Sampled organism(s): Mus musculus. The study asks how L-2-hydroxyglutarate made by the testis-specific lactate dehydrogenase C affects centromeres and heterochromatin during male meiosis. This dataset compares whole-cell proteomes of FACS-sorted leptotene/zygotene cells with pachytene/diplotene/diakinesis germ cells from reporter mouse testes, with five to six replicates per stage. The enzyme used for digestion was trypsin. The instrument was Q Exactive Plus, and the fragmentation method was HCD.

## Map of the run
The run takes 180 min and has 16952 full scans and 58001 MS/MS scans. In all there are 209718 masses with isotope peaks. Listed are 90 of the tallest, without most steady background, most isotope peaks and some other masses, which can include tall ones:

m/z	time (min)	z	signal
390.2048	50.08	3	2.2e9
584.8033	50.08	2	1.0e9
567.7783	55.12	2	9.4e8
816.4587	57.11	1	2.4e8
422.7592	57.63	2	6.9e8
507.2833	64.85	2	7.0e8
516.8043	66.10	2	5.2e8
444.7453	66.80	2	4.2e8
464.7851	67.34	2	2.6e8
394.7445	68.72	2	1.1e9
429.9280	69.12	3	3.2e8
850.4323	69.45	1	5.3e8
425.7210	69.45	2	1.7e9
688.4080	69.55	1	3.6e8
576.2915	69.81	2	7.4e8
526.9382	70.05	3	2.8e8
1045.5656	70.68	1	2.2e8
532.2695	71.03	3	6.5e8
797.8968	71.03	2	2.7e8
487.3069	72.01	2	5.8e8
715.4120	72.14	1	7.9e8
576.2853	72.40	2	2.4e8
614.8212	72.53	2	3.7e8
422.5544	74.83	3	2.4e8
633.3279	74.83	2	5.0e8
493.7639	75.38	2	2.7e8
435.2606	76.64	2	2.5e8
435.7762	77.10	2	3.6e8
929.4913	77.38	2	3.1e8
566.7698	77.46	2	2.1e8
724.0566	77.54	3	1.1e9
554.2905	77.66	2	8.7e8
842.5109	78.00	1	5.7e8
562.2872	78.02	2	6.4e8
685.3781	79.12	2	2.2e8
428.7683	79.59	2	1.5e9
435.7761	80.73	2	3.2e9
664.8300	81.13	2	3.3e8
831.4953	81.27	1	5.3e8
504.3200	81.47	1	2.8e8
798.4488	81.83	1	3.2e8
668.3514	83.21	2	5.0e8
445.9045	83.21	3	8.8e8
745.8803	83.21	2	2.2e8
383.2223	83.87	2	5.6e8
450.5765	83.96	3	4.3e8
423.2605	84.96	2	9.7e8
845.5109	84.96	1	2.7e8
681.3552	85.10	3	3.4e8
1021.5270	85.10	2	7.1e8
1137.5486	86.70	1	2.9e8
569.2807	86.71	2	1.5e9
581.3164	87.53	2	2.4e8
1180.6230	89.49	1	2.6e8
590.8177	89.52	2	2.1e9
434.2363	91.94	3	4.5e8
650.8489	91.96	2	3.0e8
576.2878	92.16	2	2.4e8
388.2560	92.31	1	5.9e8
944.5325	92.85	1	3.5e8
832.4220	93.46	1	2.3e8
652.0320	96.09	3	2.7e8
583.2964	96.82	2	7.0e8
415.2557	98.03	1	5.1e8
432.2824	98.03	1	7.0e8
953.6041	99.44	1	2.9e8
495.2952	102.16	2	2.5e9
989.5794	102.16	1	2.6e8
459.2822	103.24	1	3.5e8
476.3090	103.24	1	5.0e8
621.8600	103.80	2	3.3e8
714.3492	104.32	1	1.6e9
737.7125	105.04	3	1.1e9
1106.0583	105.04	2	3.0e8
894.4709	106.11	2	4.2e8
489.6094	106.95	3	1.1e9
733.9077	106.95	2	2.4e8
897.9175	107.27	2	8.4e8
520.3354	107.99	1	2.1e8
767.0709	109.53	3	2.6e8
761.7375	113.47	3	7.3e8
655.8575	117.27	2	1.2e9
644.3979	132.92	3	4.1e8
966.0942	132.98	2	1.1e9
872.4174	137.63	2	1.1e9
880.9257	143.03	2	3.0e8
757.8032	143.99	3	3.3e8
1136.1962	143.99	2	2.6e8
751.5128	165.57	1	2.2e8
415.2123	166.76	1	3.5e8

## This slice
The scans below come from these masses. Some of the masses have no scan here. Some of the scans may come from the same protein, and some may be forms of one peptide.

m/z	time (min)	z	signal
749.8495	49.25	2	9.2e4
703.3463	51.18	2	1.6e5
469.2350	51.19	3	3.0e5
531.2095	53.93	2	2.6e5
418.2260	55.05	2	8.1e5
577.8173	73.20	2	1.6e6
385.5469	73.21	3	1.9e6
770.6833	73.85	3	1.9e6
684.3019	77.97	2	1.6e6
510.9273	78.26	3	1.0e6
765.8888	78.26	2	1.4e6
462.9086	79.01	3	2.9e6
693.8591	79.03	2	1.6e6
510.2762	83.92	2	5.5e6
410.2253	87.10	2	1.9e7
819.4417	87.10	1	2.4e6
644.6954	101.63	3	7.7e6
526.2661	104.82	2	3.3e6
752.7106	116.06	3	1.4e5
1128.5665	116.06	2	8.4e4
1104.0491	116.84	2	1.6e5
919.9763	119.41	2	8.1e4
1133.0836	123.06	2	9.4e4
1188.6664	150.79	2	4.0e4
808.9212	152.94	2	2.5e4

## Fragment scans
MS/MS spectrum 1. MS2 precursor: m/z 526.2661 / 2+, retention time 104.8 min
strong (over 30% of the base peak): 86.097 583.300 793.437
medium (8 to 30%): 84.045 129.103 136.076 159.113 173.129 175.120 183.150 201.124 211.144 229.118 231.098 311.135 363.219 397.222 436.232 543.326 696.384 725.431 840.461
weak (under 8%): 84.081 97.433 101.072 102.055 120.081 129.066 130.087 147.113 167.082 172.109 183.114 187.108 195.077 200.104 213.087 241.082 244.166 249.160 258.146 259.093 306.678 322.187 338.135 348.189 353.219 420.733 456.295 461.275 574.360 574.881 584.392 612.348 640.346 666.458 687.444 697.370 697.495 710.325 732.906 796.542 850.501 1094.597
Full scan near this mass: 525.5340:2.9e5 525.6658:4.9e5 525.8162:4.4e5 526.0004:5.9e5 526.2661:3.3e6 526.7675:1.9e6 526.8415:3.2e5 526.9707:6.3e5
Fragment ions: y_1 +R = 175.120; y_2 +F = 322.187; y_3 +N = 436.232; y_4 +F = 583.300; y_5 +L = 696.384; y_6 +P = 793.437; y_6²⁺ = 397.222; b_2 +EE = 259.093; b_2-H2O = 241.082; b_3-H2O = 338.135; a_1 = 102.055; a_2 = 231.098; internal PL-CO = 183.150; internal PL = 211.144; imm. E-H2O = 84.045; imm. L/I = 86.097; imm. F = 120.081
Candidate sequences: {"EEPLFNFR": "almost certain, 99%"}
From: Gem-associated protein 5 (Gemin5, Q8BX17)

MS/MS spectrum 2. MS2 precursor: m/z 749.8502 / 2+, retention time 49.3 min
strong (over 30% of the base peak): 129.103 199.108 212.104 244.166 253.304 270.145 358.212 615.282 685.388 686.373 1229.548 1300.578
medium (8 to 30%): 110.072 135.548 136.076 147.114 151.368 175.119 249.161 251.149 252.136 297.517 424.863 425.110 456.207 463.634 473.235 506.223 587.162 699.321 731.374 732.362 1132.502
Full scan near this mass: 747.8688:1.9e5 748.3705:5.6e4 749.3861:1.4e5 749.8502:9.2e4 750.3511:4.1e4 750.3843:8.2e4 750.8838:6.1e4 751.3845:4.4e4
Fragment ions: y_1 +R = 175.119; y_9 = 1132.502; y_10 +P = 1229.548; y_10²⁺ = 615.282; y_11 +A = 1300.578; y_12²⁺ +P = 699.321; b_2 +TP = 199.108; b_3 +A = 270.145; b_3-H2O = 252.136
Candidate sequences: {"TPAPNQDQNTQER": "highly likely, 90%"}
From: InaD-like protein (Patj, Q63ZW7)

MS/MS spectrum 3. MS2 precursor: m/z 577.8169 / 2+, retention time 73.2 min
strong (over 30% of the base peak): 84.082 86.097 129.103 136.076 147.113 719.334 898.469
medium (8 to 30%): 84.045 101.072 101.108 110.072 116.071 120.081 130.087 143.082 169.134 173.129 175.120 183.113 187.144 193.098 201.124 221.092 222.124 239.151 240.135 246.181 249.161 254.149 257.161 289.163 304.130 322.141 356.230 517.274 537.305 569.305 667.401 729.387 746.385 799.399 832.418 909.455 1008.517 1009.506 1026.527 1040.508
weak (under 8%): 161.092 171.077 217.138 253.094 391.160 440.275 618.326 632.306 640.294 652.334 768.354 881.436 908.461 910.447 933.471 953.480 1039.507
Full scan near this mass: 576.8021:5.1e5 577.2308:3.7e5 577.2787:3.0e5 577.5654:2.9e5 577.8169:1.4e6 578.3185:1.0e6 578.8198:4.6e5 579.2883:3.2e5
Fragment ions: y_1 +K = 147.113; y_2 +V = 246.181; y_4 +QY = 537.305; y_5 +D = 652.334; y_6 +F = 799.399; y_7 +V = 898.469; y_8 +Q = 1026.527; b_2 +KQ = 257.161; b_3 +V = 356.230; b_5 +FD = 618.326; b_6 +Q = 746.385; b_7 +Y = 909.455; b_8 +V = 1008.517; y_1-H2O = 129.103; y_1-NH3 = 130.087; y_7-NH3 = 881.436; y_8-NH3 = 1009.506; b_2-H2O = 239.151; b_2-NH3 = 240.135; a_1 = 101.108; prec-NH3²⁺ = 569.305; internal FDQ = 391.160; imm. Q-NH3 = 84.045; imm. K-NH3 = 84.082; imm. Q = 101.072; imm. F = 120.081; imm. Y = 136.076
Candidate sequences: {"KQVFDQYVK": "almost certain, 99%"}
From: Transcription elongation regulator 1 (Tcerg1, Q8CGF7)

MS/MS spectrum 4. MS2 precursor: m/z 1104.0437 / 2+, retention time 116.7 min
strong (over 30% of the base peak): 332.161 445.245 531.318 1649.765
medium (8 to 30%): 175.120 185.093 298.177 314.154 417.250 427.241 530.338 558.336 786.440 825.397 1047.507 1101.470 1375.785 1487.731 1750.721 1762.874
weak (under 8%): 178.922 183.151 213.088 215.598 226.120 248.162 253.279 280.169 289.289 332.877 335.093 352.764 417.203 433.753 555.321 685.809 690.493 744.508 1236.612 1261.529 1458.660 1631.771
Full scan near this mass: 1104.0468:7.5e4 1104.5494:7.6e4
Fragment ions: y_2 +TK = 248.162; y_5 +PSV = 531.318; y_8 +PSA = 786.440; y_12 = 1236.612; y_16 = 1649.765; y_16²⁺ = 825.397; y_17 +L = 1762.874; y_20²⁺ +PSF = 1047.507; b_3 +IPS = 298.177; b_4 +F = 445.245; b_5 +L = 558.336; y_16-H2O = 1631.771; b_3-H2O = 280.169; b_4-H2O = 427.241; a_2 = 183.151; a_4 = 417.250; a_5 = 530.338; internal PS = 185.093; internal PSF-H2O = 314.154; internal PSF = 332.161
Candidate sequences: {"IPSFLPNSDEFSSPSAPSVTK": "highly likely, 90%"}
From: A-kinase anchor protein 13 (Akap13, E9Q394)

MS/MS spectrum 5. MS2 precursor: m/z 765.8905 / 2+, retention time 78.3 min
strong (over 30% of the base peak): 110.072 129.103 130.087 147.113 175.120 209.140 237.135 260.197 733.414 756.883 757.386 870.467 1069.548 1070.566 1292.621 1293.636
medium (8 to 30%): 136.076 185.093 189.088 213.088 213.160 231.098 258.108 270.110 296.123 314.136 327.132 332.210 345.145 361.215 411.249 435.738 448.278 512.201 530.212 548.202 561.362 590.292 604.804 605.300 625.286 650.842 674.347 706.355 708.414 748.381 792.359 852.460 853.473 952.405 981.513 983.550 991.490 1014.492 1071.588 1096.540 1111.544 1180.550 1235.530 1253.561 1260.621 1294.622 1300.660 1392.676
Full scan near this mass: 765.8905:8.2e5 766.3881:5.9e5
Fragment ions: y_1 +K = 147.113; y_2 +L = 260.197; y_4 +ST = 448.278; y_5 +I = 561.362; y_7 +GD = 733.414; y_8 +H = 870.467; y_8²⁺ = 435.738; y_9 +L = 983.550; y_12²⁺ +TES = 650.842; b_2 +ET = 231.098; y_1-H2O = 129.103; y_1-NH3 = 130.087; y_8-H2O = 852.460; b_2-H2O = 213.088; b_3-H2O = 314.136; b_5-H2O = 530.212; b_9-H2O = 952.405; b_12-H2O = 1253.561; prec-H2O²⁺ = 756.883; internal ST = 189.088; imm. H = 110.072; prec-H2O²⁺ 13C = 757.386
Candidate sequences: {"ETTESLHGDISTLK": "almost certain, 99%"}
From: Nuclear pore complex protein Nup214 (Nup214, Q80U93)

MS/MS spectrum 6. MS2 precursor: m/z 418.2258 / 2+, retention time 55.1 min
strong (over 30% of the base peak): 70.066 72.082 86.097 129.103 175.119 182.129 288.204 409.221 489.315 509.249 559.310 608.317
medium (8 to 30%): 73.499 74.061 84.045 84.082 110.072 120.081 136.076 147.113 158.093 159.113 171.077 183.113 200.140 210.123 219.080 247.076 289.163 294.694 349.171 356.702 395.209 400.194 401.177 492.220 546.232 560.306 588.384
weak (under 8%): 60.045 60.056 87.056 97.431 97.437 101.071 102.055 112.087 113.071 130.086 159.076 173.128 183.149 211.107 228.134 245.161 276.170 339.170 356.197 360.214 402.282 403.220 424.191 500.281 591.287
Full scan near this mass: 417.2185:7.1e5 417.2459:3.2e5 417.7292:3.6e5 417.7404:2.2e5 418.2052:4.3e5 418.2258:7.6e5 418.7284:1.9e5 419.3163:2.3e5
Fragment ions: y_1 +R = 175.119; y_3 +GY = 395.209; y_4 +N = 509.249; y_5 +V = 608.317; b_2 +QV = 228.134; y_1-NH3 = 158.093; y_4-NH3 = 492.220; y_5-NH3 = 591.287; b_2-H2O = 210.123; b_2-NH3 = 211.107; a_1 = 101.071; a_2 = 200.140; prec-H2O²⁺ = 409.221; imm. V = 72.082; imm. Q-NH3 = 84.045; imm. N = 87.056; imm. R-NH3 = 112.087; imm. Y = 136.076
Candidate sequences: {"QVVNGYR": "highly likely, 90%"}
From: Procathepsin L (Ctsl, P06797)

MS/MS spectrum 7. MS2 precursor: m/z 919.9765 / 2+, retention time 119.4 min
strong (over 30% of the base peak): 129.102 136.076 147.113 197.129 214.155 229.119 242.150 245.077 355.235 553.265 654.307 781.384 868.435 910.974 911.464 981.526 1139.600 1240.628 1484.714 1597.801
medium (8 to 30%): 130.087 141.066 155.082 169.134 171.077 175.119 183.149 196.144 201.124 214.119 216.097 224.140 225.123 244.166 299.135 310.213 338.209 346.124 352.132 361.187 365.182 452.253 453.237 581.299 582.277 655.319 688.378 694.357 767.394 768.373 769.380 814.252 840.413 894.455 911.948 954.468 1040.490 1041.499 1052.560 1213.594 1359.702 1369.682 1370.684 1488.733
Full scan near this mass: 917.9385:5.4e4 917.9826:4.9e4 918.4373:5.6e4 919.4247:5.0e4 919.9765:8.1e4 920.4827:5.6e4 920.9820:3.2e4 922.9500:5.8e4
Fragment ions: y_1 +K = 147.113; y_2 +W[+31.9898] = 365.182; y_4 +ST = 553.265; y_5 +T = 654.307; y_6 +L = 767.394; y_7 +T = 868.435; y_8 +I = 981.526; y_9 +A = 1052.560; y_10 +S = 1139.600; y_11 +T = 1240.628; y_12 +E = 1369.682; y_13 +D = 1484.714; y_14 +L = 1597.801; b_2 +QL = 242.150; b_3 +L = 355.235; y_1-H2O = 129.102; y_1-NH3 = 130.087; b_2-H2O = 224.140; b_2-NH3 = 225.123; b_3-NH3 = 338.209; b_4-H2O = 452.253; b_4-NH3 = 453.237; b_5-H2O = 581.299; b_5-NH3 = 582.277; b_7-H2O = 769.380; b_8-H2O = 840.413; b_9-NH3 = 954.468; a_2 = 214.155; prec-H2O²⁺ = 910.974; prec-NH3²⁺ = 911.464; internal LD-CO = 201.124; internal LD = 229.119; internal DE = 245.077; internal DET = 346.124; y_12 13C = 1370.684
Candidate sequences: {"QLLDETSAITLTSTW[+31.9898]K": "highly likely, 90%"}
From: Transcription elongation regulator 1 (Tcerg1, Q8CGF7)

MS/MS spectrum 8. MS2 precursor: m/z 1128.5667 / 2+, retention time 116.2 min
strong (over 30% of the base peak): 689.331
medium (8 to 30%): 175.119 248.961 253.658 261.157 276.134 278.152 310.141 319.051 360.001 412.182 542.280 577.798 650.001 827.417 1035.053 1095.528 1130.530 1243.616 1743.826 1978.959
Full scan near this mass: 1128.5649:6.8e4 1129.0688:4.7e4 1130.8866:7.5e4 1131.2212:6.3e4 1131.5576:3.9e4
Fragment ions: y_2 +MK = 278.152; y_6 = 689.331; y_10 = 1130.530; y_11 +I = 1243.616; b_8 = 827.417; internal PQAD = 412.182
Candidate sequences: {"DLPTETGLSVINNNVPQADMK": "highly likely, 90%"}
From: A-kinase anchor protein 13 (Akap13, E9Q394)

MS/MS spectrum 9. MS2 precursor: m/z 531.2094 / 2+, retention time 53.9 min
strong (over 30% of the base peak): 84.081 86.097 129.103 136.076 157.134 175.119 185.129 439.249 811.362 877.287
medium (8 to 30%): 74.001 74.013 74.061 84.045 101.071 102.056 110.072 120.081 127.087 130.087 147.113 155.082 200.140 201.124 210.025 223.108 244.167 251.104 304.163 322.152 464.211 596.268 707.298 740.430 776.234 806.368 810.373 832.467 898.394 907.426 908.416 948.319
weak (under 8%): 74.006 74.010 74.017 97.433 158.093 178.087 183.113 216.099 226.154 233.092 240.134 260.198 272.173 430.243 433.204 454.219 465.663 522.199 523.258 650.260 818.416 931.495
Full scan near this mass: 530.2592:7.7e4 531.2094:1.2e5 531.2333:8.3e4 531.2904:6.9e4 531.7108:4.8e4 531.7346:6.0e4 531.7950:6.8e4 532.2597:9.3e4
Fragment ions: no assignments
Candidate sequences: unassigned

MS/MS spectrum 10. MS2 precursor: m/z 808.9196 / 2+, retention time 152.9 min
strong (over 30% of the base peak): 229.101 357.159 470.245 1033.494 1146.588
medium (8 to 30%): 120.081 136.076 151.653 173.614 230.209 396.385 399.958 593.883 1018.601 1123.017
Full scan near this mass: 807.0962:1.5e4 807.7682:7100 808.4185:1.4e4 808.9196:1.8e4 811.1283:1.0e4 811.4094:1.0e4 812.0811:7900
Fragment ions: y_9 = 1146.588; b_8 = 1033.494; imm. F = 120.081
Candidate sequences: {"EEPLFNFRGHRGR at M+2": "about even, 60%"}
From: Gem-associated protein 5 (Gemin5, Q8BX17), if the peptide is right

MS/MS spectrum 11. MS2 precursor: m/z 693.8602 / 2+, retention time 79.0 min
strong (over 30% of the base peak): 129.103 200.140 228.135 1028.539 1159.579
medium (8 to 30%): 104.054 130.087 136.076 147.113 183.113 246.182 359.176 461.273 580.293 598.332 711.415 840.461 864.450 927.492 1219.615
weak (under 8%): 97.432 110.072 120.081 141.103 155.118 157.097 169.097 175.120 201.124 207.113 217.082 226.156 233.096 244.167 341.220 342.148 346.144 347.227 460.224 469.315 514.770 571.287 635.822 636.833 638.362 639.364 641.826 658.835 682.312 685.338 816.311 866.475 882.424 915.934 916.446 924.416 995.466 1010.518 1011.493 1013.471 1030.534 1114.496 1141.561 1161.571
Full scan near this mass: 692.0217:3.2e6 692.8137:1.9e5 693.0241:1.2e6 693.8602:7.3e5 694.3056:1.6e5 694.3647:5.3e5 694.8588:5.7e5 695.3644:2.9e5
Fragment ions: y_1 +K = 147.113; y_2 +V = 246.182; y_3 +T = 347.227; y_4 +N = 461.273; y_5 +H = 598.332; y_6 +I = 711.415; y_7 +E = 840.461; y_8 +S = 927.492; y_9 +T = 1028.539; y_9²⁺ = 514.770; y_10 +M = 1159.579; y_10²⁺ = 580.293; y_11²⁺ +L = 636.833; b_2 +NL = 228.135; b_3 +M = 359.176; b_4 +T = 460.224; y_1-H2O = 129.103; y_1-NH3 = 130.087; y_10-H2O = 1141.561; y_10-H2O²⁺ = 571.287; b_3-NH3 = 342.148; a_2 = 200.140; prec-NH3²⁺ = 685.338; internal TV-H2O = 183.113; internal TV = 201.124; internal SE = 217.082; internal MT = 233.096; imm. M = 104.054; imm. H = 110.072
Candidate sequences: {"NLMTSEIHNTVK": "almost certain, 99%"}
From: Centromere/kinetochore protein zw10 homolog (Zw10, O54692)

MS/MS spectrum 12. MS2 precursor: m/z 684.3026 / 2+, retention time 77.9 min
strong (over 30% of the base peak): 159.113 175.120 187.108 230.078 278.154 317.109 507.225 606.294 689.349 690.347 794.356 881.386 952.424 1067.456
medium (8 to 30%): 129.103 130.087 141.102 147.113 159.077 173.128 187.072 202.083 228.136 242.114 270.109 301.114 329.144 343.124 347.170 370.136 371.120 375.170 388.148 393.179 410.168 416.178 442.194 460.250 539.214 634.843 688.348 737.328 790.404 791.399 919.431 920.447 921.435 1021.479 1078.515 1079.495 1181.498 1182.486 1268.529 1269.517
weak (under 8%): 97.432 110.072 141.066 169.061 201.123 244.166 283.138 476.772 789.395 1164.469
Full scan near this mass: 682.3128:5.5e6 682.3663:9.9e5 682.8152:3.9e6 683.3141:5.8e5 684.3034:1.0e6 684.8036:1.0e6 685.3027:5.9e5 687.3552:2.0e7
Fragment ions: y_1 +K = 147.113; y_2 +M = 278.154; y_3 +D = 393.179; y_4 +N = 507.225; y_5 +V = 606.294; y_6 +M = 737.328; y_7 +G = 794.356; y_8 +S = 881.386; y_9 +A = 952.424; y_10 +D = 1067.456; y_11 +N = 1181.498; y_12 +S = 1268.529; b_2 +VS = 187.108; b_4 +ND = 416.178; y_1-H2O = 129.103; y_1-NH3 = 130.087; y_3-H2O = 375.170; y_11-NH3 = 1164.469; b_3-H2O = 283.138; a_2 = 159.113; internal AS-H2O = 141.066; internal AS = 159.077; internal DA = 187.072; internal SN = 202.083; internal ND = 230.078; internal NDA = 301.114; internal SND = 317.109; internal VND = 329.144; internal SNDA = 388.148
Candidate sequences: {"VSNDASGMVNDMK": "almost certain, 99%"}
From: Nuclear pore complex protein Nup214 (Nup214, Q80U93)

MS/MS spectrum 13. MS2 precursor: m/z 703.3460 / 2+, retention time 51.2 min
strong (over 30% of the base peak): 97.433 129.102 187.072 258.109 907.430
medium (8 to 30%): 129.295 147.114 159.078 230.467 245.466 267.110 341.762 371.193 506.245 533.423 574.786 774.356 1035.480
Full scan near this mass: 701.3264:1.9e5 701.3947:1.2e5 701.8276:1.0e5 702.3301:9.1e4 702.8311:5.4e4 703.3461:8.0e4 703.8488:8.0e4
Fragment ions: y_1 +K = 147.114; y_4 +ETE = 506.245; y_8 = 907.430; y_9 +Q = 1035.480; y_10²⁺ +L = 574.786; b_2 +DA = 187.072; b_3 +A = 258.109; b_4 +L = 371.193; y_1-H2O = 129.102; a_2 = 159.078
Candidate sequences: {"DAALQGTKDETEK": "almost certain, 99%"}
From: N-lysine methyltransferase SETD6 (Setd6, Q9CWY3)

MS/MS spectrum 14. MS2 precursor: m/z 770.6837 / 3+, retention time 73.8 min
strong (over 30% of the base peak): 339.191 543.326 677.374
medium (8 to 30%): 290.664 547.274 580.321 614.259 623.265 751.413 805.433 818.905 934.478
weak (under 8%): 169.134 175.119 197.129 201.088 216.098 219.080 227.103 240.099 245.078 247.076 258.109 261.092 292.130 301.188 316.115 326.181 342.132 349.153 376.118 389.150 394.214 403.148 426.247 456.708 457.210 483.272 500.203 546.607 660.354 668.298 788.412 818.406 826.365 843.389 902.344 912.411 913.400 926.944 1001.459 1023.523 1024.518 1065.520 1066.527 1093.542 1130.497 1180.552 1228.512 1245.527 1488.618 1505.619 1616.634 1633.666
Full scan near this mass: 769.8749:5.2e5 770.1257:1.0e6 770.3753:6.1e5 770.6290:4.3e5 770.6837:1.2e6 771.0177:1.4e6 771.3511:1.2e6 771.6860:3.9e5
Fragment ions: y_1 +R = 175.119; y_4 +PGP = 426.247; y_5 +G = 483.272; y_6 +P = 580.321; y_6²⁺ = 290.664; y_7 +P = 677.374; y_7²⁺ = 339.191; y_8 +Q = 805.433; y_9 +E = 934.478; y_10 +M = 1065.520; y_11 +D = 1180.552; b_2 +QS = 216.098; b_8 = 843.389; b_10 +SA = 1001.459; b_11 +E = 1130.497; b_12 +D = 1245.527; b_12²⁺ = 623.265; b_14 +ME = 1505.619; b_15 +Q = 1633.666; y_7-NH3 = 660.354; y_8-NH3 = 788.412; b_3-H2O = 326.181; b_6-NH3 = 668.298; b_8-NH3 = 826.365; b_9-H2O = 912.411; b_9-NH3 = 913.400; b_9-H2O²⁺ = 456.708; b_12-NH3 = 1228.512; b_12-H2O²⁺ = 614.259; b_15-NH3 = 1616.634; internal AE = 201.088; internal DM-CO = 219.080; internal PE = 227.103; internal EQ-H2O = 240.099; internal ED = 245.078; internal DM = 247.076; internal EQ = 258.109; internal ME = 261.092; internal AED = 316.115; internal PED = 342.132; internal EDM = 376.118; internal MEQ = 389.150; internal EDSA = 403.148; internal PEDSA = 500.203; b_9-H2O²⁺ 13C = 457.210; y_10 13C = 1066.527
Candidate sequences: {"QSKPEDSASAEDMEQPPGPGPR": "almost certain, 99%"}
From: Gem-associated protein 5 (Gemin5, Q8BX17)

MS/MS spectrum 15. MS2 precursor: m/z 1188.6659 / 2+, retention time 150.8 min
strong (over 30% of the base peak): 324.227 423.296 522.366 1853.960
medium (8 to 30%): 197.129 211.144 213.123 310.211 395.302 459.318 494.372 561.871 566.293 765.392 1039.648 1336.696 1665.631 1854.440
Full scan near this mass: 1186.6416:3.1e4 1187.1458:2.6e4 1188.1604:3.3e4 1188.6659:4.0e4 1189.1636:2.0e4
Fragment ions: y_12 = 1336.696; y_17 = 1853.960; b_2 +VP = 197.129; b_3 +L = 310.211; b_4 +L = 423.296; b_5 +V = 522.366; a_4 = 395.302; a_5 = 494.372; internal PL = 211.144; internal PLL = 324.227
Candidate sequences: {"VPLLVPGLSYPLETFVESLSSK at M+1": "about even, 60%"}
From: BBSome complex member BBS1 (Bbs1, Q3V3N7), if the peptide is right

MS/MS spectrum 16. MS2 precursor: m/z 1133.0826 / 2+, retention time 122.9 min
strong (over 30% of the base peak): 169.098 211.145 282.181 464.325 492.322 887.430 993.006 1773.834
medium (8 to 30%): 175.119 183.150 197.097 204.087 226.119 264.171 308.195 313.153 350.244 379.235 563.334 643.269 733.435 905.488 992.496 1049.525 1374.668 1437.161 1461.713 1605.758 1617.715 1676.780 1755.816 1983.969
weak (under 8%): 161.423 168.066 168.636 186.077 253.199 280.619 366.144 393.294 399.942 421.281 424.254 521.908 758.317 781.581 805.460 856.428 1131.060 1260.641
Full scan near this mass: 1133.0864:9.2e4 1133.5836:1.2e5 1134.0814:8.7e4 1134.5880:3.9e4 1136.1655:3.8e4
Fragment ions: y_1 +R = 175.119; y_5 = 563.334; y_7 +AV = 733.435; y_9 +GD = 905.488; y_12 +EPE = 1260.641; y_14 +GG = 1374.668; y_15 +S = 1461.713; y_17 +GS = 1605.758; y_18 +A = 1676.780; y_19²⁺ +P = 887.430; y_21 +PL = 1983.969; y_21²⁺ = 992.496; b_2 +AP = 169.098; b_3 +L = 282.181; b_4 +P = 379.235; b_5 +L = 492.322; y_19-H2O = 1755.816; b_3-H2O = 264.171; a_5 = 464.325; internal PL-CO = 183.150; internal PL = 211.145; internal PAG = 226.119; internal PLP = 308.195; internal PAGS = 313.153; internal PLPL = 421.281; y_21²⁺ 13C = 993.006
Candidate sequences: {"APLPLPAGSSGGEPEGDAVAGFLR": "almost certain, 99%"}
From: N-lysine methyltransferase SETD6 (Setd6, Q9CWY3)

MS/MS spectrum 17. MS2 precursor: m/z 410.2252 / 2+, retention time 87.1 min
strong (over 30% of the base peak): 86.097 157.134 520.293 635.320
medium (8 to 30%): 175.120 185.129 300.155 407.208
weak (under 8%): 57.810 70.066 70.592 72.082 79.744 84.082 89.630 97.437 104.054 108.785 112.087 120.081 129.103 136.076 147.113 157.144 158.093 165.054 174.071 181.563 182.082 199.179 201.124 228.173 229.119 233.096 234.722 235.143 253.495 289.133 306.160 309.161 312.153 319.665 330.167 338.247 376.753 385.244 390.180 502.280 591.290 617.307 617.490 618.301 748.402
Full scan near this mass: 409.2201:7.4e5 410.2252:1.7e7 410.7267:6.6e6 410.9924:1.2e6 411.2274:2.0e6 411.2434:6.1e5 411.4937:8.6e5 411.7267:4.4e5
Fragment ions: y_1 +R = 175.120; y_2 +M = 306.160; y_3 +T = 407.208; y_4 +L = 520.293; y_5 +D = 635.320; y_6 +L = 748.402; b_2 +AL = 185.129; b_3 +D = 300.155; y_1-NH3 = 158.093; y_2-NH3 = 289.133; y_3-NH3 = 390.180; y_4-H2O = 502.280; y_5-H2O = 617.307; y_5-H2O²⁺ = 309.161; a_2 = 157.134; internal LD-CO = 201.124; internal LD = 229.119; internal TM = 233.096; internal DLT-H2O = 312.153; internal DLT = 330.167; imm. L/I = 86.097; imm. M = 104.054; imm. R-NH3 = 112.087
Candidate sequences: {"ALDLTMR": "almost certain, 99%"}
From: Cytochrome b-c1 complex subunit 7 (Uqcrb, Q9D855)

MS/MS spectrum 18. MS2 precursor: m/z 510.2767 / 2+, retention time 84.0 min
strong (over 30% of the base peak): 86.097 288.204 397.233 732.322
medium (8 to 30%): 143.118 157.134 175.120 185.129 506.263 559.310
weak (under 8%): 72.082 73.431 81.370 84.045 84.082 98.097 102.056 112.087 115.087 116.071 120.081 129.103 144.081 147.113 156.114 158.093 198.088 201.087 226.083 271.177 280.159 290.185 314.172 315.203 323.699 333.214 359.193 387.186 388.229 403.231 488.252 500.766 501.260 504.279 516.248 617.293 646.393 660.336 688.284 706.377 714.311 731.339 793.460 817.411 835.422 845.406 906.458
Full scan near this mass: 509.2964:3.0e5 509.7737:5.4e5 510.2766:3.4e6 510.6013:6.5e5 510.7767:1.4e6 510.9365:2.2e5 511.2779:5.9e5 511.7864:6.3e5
Fragment ions: y_1 +K = 147.113; y_3 +SV = 333.214; y_5 +PE = 559.310; y_5²⁺ = 280.159; y_6 +F = 706.377; y_7 +E = 835.422; y_8 +A = 906.458; b_2 +IA = 185.129; b_3 +E = 314.172; y_1-H2O = 129.103; y_3-H2O = 315.203; y_7-H2O = 817.411; a_2 = 157.134; imm. V = 72.082; imm. E-H2O = 84.045; imm. K-NH3 = 84.082; imm. L/I = 86.097; imm. E = 102.056; imm. F = 120.081
Candidate sequences: {"IAEFPESVK": "almost certain, 99%"}
From: Gem-associated protein 5 (Gemin5, Q8BX17)

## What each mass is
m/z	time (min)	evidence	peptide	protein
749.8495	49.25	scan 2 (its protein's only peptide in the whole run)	TPAPNQDQNTQER	Patj (rests on one peptide)
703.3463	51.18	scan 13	DAALQGTKDETEK	Setd6
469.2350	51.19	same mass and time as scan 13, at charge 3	DAALQGTKDETEK	Setd6
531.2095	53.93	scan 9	unassigned	-
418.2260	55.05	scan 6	QVVNGYR	Ctsl
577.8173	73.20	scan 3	KQVFDQYVK	Tcerg1
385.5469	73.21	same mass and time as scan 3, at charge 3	KQVFDQYVK	Tcerg1
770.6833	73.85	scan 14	QSKPEDSASAEDMEQPPGPGPR	Gemin5
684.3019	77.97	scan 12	VSNDASGMVNDMK	Nup214
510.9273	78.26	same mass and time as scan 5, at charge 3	ETTESLHGDISTLK	Nup214
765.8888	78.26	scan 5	ETTESLHGDISTLK	Nup214
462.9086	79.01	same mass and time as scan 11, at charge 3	NLMTSEIHNTVK	Zw10
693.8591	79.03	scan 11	NLMTSEIHNTVK	Zw10
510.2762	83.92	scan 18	IAEFPESVK	Gemin5
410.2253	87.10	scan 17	ALDLTMR	Uqcrb
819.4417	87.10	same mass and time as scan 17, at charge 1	ALDLTMR	Uqcrb
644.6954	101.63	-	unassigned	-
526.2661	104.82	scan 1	EEPLFNFR	Gemin5
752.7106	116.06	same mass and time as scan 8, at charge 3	DLPTETGLSVINNNVPQADMK	Akap13
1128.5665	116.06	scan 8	DLPTETGLSVINNNVPQADMK	Akap13
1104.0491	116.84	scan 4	IPSFLPNSDEFSSPSAPSVTK	Akap13
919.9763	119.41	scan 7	QLLDETSAITLTSTW[+31.9898]K	Tcerg1
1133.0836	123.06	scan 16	APLPLPAGSSGGEPEGDAVAGFLR	Setd6
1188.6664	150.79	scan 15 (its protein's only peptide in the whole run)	VPLLVPGLSYPLETFVESLSSK at M+1 (uncertain)	Bbs1, if the peptide is right (rests on one peptide)
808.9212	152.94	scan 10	EEPLFNFRGHRGR at M+2 (uncertain)	Gemin5, if the peptide is right

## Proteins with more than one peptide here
- Scans 1, 14 and 18: 3 peptides of Gem-associated protein 5 (Gemin5, Q8BX17). These scans cover residues 672-679, 1313-1334 and 1439-1447 of its 1502 residues. Scan 10 may belong here too.
- Scans 3 and 7: 2 peptides of Transcription elongation regulator 1 (Tcerg1, Q8CGF7). These scans cover residues 705-713 and 965-980 of its 1100 residues.
- Scans 4 and 8: 2 peptides of A-kinase anchor protein 13 (Akap13, E9Q394). These scans cover residues 1168-1188 and 2661-2681 of its 2776 residues.
- Scans 5 and 12: 2 peptides of Nuclear pore complex protein Nup214 (Nup214, Q80U93). These scans cover residues 144-156 and 750-763 of its 2085 residues.
- Scans 13 and 16: 2 peptides of N-lysine methyltransferase SETD6 (Setd6, Q9CWY3). These scans cover residues 28-51 and 320-332 of its 473 residues.